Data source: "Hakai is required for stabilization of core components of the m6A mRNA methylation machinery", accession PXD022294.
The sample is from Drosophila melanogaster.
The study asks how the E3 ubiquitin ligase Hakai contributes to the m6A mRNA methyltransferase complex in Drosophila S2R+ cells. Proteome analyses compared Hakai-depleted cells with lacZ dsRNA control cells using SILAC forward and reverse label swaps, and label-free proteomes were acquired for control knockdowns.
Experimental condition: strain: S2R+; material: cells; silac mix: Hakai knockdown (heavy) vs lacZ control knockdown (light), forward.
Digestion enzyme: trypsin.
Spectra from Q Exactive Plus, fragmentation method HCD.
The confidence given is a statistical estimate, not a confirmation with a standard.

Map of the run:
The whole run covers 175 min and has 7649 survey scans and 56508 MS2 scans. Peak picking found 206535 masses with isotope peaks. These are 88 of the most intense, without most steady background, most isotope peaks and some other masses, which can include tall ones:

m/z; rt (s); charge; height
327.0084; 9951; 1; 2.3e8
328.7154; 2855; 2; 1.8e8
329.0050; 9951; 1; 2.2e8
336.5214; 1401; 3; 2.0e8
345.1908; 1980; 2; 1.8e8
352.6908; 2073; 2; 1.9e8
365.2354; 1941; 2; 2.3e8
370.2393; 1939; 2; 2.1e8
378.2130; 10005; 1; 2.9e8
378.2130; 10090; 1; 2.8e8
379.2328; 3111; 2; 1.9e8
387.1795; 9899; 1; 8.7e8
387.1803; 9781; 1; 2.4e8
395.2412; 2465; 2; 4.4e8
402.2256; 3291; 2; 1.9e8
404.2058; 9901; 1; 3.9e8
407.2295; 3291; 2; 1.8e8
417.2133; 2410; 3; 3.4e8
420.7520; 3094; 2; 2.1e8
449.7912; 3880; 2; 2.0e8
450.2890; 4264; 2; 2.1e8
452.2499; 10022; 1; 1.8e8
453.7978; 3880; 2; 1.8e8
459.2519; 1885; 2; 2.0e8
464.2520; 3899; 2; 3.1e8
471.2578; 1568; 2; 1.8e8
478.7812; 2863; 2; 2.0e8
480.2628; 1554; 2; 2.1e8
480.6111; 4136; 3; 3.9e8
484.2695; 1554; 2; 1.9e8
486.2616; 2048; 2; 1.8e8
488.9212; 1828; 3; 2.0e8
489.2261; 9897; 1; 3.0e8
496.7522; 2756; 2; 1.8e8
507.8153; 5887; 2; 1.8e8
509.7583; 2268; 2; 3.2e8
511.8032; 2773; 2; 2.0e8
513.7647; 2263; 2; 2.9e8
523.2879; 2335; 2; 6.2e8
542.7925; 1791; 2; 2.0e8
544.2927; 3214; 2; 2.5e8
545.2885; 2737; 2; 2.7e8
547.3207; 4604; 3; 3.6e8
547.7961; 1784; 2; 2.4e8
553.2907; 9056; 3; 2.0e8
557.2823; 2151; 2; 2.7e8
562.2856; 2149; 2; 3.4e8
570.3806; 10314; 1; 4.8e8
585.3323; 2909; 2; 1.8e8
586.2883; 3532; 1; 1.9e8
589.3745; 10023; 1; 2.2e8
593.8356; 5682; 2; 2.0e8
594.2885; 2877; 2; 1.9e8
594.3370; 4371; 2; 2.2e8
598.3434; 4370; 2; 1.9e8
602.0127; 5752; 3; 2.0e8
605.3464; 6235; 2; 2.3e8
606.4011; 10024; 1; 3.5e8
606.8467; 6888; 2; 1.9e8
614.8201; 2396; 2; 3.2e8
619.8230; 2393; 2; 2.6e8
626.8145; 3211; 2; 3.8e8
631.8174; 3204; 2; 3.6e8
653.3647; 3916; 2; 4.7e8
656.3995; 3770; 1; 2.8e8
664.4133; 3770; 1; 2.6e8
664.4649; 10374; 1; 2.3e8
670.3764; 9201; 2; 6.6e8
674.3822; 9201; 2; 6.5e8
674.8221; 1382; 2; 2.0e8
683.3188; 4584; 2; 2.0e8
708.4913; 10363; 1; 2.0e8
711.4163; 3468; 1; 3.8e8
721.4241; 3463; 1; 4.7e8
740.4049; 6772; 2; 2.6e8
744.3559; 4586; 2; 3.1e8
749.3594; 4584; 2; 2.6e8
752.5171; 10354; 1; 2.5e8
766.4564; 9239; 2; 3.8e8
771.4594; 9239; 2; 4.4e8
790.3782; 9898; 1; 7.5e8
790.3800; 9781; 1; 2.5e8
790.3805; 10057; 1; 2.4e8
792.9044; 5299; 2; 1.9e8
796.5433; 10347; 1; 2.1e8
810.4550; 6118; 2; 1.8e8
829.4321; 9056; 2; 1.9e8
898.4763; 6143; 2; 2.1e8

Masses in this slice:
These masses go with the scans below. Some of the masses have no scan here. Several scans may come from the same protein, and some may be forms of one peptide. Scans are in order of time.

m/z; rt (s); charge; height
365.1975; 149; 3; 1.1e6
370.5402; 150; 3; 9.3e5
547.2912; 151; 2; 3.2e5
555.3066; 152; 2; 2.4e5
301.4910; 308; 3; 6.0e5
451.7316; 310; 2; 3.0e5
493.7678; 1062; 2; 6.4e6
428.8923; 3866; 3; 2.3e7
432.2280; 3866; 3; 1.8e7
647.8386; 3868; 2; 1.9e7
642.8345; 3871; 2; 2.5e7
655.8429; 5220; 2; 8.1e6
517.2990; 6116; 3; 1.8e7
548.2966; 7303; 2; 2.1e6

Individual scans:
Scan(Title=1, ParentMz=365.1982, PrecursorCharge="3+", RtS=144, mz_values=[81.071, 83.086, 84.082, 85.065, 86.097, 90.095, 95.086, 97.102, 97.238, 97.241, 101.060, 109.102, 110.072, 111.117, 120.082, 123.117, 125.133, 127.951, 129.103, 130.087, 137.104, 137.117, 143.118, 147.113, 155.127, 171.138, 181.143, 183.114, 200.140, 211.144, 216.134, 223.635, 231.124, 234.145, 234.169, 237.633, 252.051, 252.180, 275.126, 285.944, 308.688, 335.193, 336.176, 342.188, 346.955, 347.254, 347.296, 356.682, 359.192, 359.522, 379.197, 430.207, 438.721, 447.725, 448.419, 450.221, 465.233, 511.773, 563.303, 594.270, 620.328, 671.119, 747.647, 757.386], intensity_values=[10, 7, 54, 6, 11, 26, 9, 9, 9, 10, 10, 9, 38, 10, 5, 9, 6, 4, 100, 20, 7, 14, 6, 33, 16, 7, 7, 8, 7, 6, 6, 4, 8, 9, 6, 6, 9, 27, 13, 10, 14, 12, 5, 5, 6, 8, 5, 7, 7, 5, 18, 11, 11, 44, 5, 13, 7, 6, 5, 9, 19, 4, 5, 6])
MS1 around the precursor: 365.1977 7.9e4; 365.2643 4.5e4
Best hit: AKHHGIDTSK
Match confidence: very high, 99%
Protein: Aspartate--tRNA ligase, cytoplasmic (AspRS, Q7K0E6)
Identified fragments:
84.082: K-NH3 immonium
86.097: L/I immonium
110.072: H immonium
129.103: y1-H2O
130.087: y1-NH3
147.113: y1
183.114: b2-NH3
200.140: b2
216.134: y2-H2O
234.145: y2
237.633: b4^2
335.193: y3
359.192: precursor-H2O^3
359.522: precursor-NH3^3
379.197: y7^2
438.721: y8-H2O^2
447.725: y8^2
450.221: y4
465.233: b9-H2O^2
511.773: y9^2
563.303: y5
620.328: y6
757.386: y7

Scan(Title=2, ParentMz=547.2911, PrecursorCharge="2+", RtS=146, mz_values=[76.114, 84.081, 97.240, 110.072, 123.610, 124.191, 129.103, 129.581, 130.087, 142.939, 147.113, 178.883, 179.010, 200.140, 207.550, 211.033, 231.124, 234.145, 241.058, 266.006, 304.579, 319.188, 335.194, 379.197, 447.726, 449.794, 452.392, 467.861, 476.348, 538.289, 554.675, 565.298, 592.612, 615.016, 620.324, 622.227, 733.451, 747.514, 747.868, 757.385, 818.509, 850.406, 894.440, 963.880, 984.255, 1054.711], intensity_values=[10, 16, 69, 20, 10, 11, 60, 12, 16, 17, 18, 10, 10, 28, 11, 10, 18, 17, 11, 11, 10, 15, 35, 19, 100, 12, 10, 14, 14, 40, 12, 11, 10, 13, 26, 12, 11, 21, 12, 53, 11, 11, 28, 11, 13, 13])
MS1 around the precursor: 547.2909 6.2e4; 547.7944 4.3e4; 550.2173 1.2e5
The same neutral mass as scan 1, in a different charge state and at about the same time. Recurring here: that scan's b2, y1, y2, y3, y6, y7, y7^2 and y8^2.
Best hit: AKHHGIDTSK
Match confidence: very high, 99%
Protein: Aspartate--tRNA ligase, cytoplasmic (AspRS, Q7K0E6)
Identified fragments:
84.081: K-NH3 immonium
110.072: H immonium
129.103: y1-H2O
130.087: y1-NH3
147.113: y1
200.140: b2
234.145: y2
319.188: b3-H2O
335.194: y3
379.197: y7^2
447.726: y8^2
538.289: precursor-H2O^2
620.324: y6
757.385: y7
894.440: y8

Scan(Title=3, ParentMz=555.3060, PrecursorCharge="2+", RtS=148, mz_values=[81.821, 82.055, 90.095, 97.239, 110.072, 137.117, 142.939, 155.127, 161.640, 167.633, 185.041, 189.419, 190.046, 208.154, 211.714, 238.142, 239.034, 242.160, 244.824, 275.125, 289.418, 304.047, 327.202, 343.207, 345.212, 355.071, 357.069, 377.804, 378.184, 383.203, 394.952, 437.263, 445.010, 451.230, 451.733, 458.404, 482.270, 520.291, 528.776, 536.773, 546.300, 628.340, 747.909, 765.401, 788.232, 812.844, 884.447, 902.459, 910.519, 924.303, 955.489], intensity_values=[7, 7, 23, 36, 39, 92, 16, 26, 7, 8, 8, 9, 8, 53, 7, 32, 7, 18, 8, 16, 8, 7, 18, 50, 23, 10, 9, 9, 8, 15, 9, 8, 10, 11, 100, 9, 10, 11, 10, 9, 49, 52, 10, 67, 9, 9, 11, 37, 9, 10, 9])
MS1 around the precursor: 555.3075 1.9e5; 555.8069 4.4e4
Best hit: AK[Label:13C(6)15N(2)]HHGIDTSK[Label:13C(6)15N(2)]
Match confidence: very high, 99%
Protein: Aspartate--tRNA ligase, cytoplasmic (AspRS, Q7K0E6)
Identified fragments:
110.072: H immonium
137.117: y1-H2O
155.127: y1
208.154: b2
242.160: y2
275.125: int(HH)
327.202: b3-H2O
343.207: y3
345.212: b3
383.203: y7^2
451.733: y8^2
482.270: b4
546.300: precursor-H2O^2
628.340: y6
765.401: y7
884.447: y8-H2O
902.459: y8
955.489: b9

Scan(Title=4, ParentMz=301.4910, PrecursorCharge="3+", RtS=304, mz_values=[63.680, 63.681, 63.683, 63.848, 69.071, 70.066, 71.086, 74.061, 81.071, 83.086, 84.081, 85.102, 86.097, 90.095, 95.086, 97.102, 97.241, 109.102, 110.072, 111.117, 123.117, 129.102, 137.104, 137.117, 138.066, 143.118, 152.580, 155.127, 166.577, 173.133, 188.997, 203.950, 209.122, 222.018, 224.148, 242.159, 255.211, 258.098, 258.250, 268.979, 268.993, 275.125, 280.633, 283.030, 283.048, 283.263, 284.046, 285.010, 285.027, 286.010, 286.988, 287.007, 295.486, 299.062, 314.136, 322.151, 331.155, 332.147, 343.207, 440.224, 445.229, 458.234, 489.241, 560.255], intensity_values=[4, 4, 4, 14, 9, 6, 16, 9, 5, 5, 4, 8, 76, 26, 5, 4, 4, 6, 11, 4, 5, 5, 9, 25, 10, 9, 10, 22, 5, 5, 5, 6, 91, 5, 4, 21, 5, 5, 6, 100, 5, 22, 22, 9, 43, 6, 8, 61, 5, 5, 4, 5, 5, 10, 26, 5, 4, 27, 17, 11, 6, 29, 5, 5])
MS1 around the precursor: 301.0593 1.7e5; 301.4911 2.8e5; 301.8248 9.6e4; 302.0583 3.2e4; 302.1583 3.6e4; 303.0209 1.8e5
Relative to scan 3, this peptide measures about 207.15 Da lighter. Shared peaks include scan 3's y1, y2 and y3. Shifted by that mass: scan 3's b4 to 275.125 (b2 here).
Best hit: HHGIDTSK[Label:13C(6)15N(2)]
Match confidence: very high, 99%
Protein: Aspartate--tRNA ligase, cytoplasmic (AspRS, Q7K0E6)
Identified fragments:
74.061: T immonium
86.097: L/I immonium
110.072: H immonium
137.117: y1-H2O
138.066: b2^2
155.127: y1
166.577: b3^2
224.148: y2-H2O
242.159: y2
275.125: b2
280.633: b5^2
295.486: precursor-H2O^3
314.136: b3-H2O
322.151: b6-H2O^2
331.155: b6^2
332.147: b3
343.207: y3
440.224: y4-H2O
445.229: b4
458.234: y4
560.255: b5

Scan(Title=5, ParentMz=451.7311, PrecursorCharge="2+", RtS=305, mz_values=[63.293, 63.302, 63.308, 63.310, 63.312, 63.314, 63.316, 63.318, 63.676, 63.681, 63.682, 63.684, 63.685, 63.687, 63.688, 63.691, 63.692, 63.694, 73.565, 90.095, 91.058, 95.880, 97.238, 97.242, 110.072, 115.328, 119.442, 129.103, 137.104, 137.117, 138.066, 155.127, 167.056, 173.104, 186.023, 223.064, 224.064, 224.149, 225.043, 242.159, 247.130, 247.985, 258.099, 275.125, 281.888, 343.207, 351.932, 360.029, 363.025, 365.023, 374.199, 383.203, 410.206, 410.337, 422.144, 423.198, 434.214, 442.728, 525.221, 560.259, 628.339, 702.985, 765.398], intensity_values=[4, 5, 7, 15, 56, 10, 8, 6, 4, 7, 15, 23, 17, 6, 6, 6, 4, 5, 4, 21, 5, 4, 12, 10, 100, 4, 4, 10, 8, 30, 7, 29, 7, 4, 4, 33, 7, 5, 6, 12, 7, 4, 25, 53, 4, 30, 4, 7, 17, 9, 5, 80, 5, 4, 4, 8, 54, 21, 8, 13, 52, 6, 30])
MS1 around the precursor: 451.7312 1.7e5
Same neutral mass as scan 4, at another charge and at about the same time. The peaks in common include scan 4's b2, b5, y1, y2 and y3.
Best hit: HHGIDTSK[Label:13C(6)15N(2)]
Match confidence: high, 90%
Protein: Aspartate--tRNA ligase, cytoplasmic (AspRS, Q7K0E6)
Identified fragments:
110.072: H immonium
137.117: y1-H2O
155.127: y1
224.149: y2-H2O
242.159: y2
247.130: a2
275.125: b2
343.207: y3
374.199: y7-H2O^2
383.203: y7^2
423.198: int(HGID)
442.728: precursor-H2O^2
560.259: b5
628.339: y6
765.398: y7

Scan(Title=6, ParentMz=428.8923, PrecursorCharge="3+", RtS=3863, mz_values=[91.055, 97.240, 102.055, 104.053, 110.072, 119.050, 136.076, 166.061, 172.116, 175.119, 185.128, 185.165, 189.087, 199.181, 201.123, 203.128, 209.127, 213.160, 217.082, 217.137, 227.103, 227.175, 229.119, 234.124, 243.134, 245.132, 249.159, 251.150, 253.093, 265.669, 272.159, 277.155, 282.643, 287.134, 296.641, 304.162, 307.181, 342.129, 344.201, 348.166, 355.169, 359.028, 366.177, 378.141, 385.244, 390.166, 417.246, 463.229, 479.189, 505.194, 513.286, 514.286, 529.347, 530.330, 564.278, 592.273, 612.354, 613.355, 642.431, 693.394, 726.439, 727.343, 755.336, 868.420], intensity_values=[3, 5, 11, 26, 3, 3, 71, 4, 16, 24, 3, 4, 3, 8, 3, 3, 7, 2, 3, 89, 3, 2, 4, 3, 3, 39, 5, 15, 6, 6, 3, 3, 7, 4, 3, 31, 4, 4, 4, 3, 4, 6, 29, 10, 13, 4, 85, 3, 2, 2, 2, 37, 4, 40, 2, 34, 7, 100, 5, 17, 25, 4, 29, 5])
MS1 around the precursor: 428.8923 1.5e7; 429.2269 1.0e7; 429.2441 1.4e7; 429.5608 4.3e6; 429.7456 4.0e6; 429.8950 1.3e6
Best hit: IHDPEYLIER
Match confidence: very high, 99%
Protein: Aspartate--tRNA ligase, cytoplasmic (AspRS, Q7K0E6)
Identified fragments:
102.055: E immonium
110.072: H immonium
136.076: Y immonium
175.119: y1
199.181: int(LI-CO)
209.127: y3^2
227.103: int(PE)
227.175: int(LI)
243.134: int(IE)
249.159: int(YL-CO)
251.150: b2
253.093: int(HD)
265.669: y4^2
277.155: int(YL)
287.134: y2-NH3
296.641: b5^2
304.162: y2
342.129: int(DPE)
348.166: b3-H2O
366.177: b3
390.166: int(PEY)
417.246: y3
463.229: b4
479.189: int(HDPE)
505.194: int(DPEY)
530.330: y4
564.278: a5
592.273: b5
693.394: y5
727.343: a6
755.336: b6
868.420: b7

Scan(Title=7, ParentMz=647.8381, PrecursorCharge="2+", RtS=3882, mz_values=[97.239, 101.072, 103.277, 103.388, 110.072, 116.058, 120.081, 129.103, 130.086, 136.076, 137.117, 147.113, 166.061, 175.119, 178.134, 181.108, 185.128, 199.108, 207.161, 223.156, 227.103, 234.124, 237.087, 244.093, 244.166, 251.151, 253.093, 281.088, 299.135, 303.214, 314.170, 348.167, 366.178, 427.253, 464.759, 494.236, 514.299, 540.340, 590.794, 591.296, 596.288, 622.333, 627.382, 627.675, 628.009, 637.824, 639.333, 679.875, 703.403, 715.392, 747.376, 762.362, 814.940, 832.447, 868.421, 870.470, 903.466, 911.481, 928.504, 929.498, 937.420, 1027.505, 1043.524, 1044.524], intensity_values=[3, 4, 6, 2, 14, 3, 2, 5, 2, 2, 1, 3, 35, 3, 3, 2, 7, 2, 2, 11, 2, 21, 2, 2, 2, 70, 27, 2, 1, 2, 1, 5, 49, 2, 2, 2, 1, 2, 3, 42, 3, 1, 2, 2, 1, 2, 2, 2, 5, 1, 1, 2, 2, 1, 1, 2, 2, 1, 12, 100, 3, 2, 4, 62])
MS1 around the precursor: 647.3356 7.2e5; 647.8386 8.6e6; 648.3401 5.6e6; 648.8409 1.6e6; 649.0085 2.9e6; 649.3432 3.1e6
Relative to scan 6, this peptide measures about 10.01 Da heavier. Shared peaks include scan 6's b2, b3 and b7. Moved by the same mass: that scan's y1 to 185.128, y2 to 314.170, y3 to 427.253, y4 to 540.340, y5 to 703.403.
Best hit: IHDPEYLIER[Label:13C(6)15N(4)]
Match confidence: very high, 99%
Protein: Aspartate--tRNA ligase, cytoplasmic (AspRS, Q7K0E6)
Identified fragments:
110.072: H immonium
136.076: Y immonium
185.128: y1
199.108: int(PE-CO)
223.156: a2
227.103: int(PE)
251.151: b2
253.093: int(HD)
314.170: y2
348.167: b3-H2O
366.178: b3
427.253: y3
540.340: y4
591.296: y9^2
703.403: y5
832.447: y6
868.421: b7
911.481: y7-H2O
929.498: y7
1027.505: y8-NH3
1044.524: y8

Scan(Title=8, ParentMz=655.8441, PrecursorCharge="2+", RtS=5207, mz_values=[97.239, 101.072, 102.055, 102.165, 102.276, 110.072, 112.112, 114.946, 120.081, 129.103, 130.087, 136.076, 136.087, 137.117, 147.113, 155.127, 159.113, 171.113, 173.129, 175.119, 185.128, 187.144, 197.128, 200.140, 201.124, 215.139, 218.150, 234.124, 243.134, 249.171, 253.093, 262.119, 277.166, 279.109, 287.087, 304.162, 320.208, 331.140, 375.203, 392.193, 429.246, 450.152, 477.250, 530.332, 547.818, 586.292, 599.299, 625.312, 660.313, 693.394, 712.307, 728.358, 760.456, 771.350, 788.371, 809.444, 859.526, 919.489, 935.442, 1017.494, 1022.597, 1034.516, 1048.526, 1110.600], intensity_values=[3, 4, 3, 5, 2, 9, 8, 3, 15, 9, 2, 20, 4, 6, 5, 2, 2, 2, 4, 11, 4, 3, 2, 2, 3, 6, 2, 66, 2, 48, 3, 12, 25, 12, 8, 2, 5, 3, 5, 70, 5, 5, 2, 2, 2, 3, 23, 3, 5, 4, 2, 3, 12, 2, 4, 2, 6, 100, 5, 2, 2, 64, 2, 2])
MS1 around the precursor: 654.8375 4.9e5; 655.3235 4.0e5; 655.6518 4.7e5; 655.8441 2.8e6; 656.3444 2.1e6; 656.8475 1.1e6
Relative to scan 6, the neutral mass is about 26.02 Da heavier. The peaks in common include that scan's y1, y2, y4 and y5. Shifted by that mass: scan 6's b2 to 277.166, b3 to 392.193.
Best hit: [Delta:H(2)C(2)]-IHDPEYLIER
Match confidence: moderate, 80%
Protein: Aspartate--tRNA ligase, cytoplasmic (AspRS, Q7K0E6), if the peptide is right
Identified fragments:
102.055: E immonium
110.072: H immonium
112.112: a1
136.076: Y immonium
175.119: y1
215.139: int(IE-CO)
243.134: int(IE)
249.171: a2
253.093: int(HD)
277.166: b2
304.162: y2
392.193: b3
530.332: y4
586.292: y9^2
693.394: y5
919.489: y7
1017.494: y8-NH3
1034.516: y8

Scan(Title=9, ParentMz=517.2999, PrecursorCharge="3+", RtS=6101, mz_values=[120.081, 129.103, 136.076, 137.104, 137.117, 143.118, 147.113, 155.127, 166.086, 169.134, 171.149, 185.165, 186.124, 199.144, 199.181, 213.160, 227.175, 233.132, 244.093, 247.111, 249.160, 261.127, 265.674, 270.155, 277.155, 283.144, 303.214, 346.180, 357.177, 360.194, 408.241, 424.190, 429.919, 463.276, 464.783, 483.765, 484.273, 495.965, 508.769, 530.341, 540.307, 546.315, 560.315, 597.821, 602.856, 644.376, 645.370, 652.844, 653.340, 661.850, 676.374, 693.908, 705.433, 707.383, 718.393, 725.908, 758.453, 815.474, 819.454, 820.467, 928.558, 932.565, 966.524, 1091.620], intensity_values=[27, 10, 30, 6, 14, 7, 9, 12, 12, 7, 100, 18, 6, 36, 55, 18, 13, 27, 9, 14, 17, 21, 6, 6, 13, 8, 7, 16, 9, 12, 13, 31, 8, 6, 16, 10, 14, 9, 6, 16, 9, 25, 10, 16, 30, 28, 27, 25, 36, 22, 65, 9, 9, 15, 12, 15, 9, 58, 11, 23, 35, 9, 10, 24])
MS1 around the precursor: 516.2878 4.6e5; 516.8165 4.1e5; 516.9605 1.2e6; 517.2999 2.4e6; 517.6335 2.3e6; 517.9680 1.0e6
Best hit: VVM[Oxidation]LYLGLDNIRK
Match confidence: very high, 99%
Protein: Aspartate--tRNA ligase, cytoplasmic (AspRS, Q7K0E6)
Identified fragments:
129.103: y1-H2O
136.076: Y immonium
147.113: y1
171.149: a2
199.144: b2
233.132: int(M[Oxidation]L-CO)
247.111: int(VM[Oxidation])
249.160: int(LY-CO)
261.127: int(M[Oxidation]L)
265.674: y4^2
277.155: int(LY)
303.214: y2
346.180: b3
360.194: int(VM[Oxidation]L)
408.241: y7^2
424.190: int(M[Oxidation]LY)
464.783: y8^2
484.273: y12^3
495.965: precursor-CH4SO^3
530.341: y4
546.315: y9^2
602.856: y10^2
644.376: y11-CH4SO^2
645.370: y5
676.374: y11^2
693.908: y12-CH4SO^2
725.908: y12^2
758.453: y6
815.474: y7
928.558: y8
1091.620: y9

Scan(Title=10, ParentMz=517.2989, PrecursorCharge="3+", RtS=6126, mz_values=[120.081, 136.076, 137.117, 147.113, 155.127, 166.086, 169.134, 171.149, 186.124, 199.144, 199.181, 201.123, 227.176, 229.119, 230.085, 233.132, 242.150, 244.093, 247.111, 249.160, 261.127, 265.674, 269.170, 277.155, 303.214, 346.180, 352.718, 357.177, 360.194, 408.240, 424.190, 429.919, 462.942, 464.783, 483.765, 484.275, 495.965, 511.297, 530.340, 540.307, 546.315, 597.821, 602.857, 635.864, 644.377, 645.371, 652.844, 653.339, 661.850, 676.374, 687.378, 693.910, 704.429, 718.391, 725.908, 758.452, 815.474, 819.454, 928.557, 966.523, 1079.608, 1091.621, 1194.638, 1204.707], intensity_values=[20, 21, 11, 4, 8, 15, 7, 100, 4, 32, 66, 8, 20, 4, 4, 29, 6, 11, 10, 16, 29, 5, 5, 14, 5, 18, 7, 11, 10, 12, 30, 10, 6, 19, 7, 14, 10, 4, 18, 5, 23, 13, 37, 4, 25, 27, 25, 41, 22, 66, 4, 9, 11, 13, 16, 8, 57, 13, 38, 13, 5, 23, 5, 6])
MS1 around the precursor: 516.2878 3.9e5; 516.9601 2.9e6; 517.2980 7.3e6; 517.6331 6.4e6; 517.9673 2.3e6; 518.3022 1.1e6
The same precursor as scan 9 and at about the same time. Recurring here: scan 9's y8, y8^2, y9, y9^2, y10^2, y11^2, y12^2 and y12^3.
Best hit: VVM[Oxidation]LYLGLDNIRK
Match confidence: very high, 99%
Protein: Aspartate--tRNA ligase, cytoplasmic (AspRS, Q7K0E6)
Identified fragments:
136.076: Y immonium
147.113: y1
171.149: a2
199.144: b2
201.123: int(LD-CO)
229.119: int(LD)
233.132: int(M[Oxidation]L-CO)
247.111: int(VM[Oxidation])
249.160: int(LY-CO)
261.127: int(M[Oxidation]L)
265.674: y4^2
277.155: int(LY)
303.214: y2
346.180: b3
360.194: int(VM[Oxidation]L)
408.240: y7^2
424.190: int(M[Oxidation]LY)
464.783: y8^2
484.275: y12^3
495.965: precursor-CH4SO^3
511.297: precursor-H2O^3
530.340: y4
546.315: y9^2
602.857: y10^2
644.377: y11-CH4SO^2
645.371: y5
676.374: y11^2
693.910: y12-CH4SO^2
725.908: y12^2
758.452: y6
815.474: y7
928.557: y8
1091.621: y9
1204.707: y10

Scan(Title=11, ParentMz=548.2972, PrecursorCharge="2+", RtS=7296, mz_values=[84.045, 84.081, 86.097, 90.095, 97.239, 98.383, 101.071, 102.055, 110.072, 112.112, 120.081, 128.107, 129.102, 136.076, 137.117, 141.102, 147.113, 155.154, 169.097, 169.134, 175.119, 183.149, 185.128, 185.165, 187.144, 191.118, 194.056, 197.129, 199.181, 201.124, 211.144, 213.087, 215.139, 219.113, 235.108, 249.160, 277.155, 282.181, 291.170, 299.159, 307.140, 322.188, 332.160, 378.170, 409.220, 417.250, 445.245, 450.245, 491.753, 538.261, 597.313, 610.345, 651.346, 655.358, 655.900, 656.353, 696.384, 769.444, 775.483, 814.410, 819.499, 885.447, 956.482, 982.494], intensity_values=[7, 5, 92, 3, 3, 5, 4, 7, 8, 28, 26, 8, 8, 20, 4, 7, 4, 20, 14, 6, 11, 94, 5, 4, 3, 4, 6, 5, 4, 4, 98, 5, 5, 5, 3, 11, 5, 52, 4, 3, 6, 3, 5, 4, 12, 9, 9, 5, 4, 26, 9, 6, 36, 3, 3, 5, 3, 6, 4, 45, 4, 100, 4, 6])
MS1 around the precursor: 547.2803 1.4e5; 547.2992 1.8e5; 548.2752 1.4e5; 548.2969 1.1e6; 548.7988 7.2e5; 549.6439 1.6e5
Best hit: [Delta:H(2)C(2)]-IAAYIESFR
Match confidence: moderate, 80%
Protein: Aspartate--tRNA ligase, cytoplasmic (AspRS, Q7K0E6), if the peptide is right
Identified fragments:
84.045: E-H2O immonium
86.097: L/I immonium
102.055: E immonium
112.112: a1
120.081: F immonium
136.076: Y immonium
175.119: y1
183.149: a2
211.144: b2
235.108: int(AY)
249.160: int(YI-CO)
277.155: int(YI)
282.181: b3
322.188: y2
409.220: y3
417.250: a4
445.245: b4
538.261: y4
651.346: y5
814.410: y6
885.447: y7
956.482: y8

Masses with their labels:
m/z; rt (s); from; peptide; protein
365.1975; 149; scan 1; AKHHGIDTSK; AspRS
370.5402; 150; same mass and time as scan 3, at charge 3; AK[Label:13C(6)15N(2)]HHGIDTSK[Label:13C(6)15N(2)]; AspRS
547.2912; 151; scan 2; AKHHGIDTSK; AspRS
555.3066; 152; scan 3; AK[Label:13C(6)15N(2)]HHGIDTSK[Label:13C(6)15N(2)]; AspRS
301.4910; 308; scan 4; HHGIDTSK[Label:13C(6)15N(2)]; AspRS
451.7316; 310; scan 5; HHGIDTSK[Label:13C(6)15N(2)]; AspRS
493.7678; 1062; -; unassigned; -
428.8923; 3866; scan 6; IHDPEYLIER; AspRS
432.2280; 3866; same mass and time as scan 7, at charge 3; IHDPEYLIER[Label:13C(6)15N(4)]; AspRS
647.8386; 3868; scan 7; IHDPEYLIER[Label:13C(6)15N(4)]; AspRS
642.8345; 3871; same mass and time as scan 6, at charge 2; IHDPEYLIER; AspRS
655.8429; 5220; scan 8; [Delta:H(2)C(2)]-IHDPEYLIER (uncertain); AspRS, if the peptide is right
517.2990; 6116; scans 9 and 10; VVM[Oxidation]LYLGLDNIRK; AspRS
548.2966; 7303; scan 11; [Delta:H(2)C(2)]-IAAYIESFR (uncertain); AspRS, if the peptide is right

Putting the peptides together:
- Scans 1, 2, 3, 4, 5, 6, 7, 9 and 10: 4 peptides of Aspartate--tRNA ligase, cytoplasmic (AspRS, Q7K0E6). These scans cover residues 462-481 and 506-518 of its 531 residues. Scans 8 and 11 may belong here too.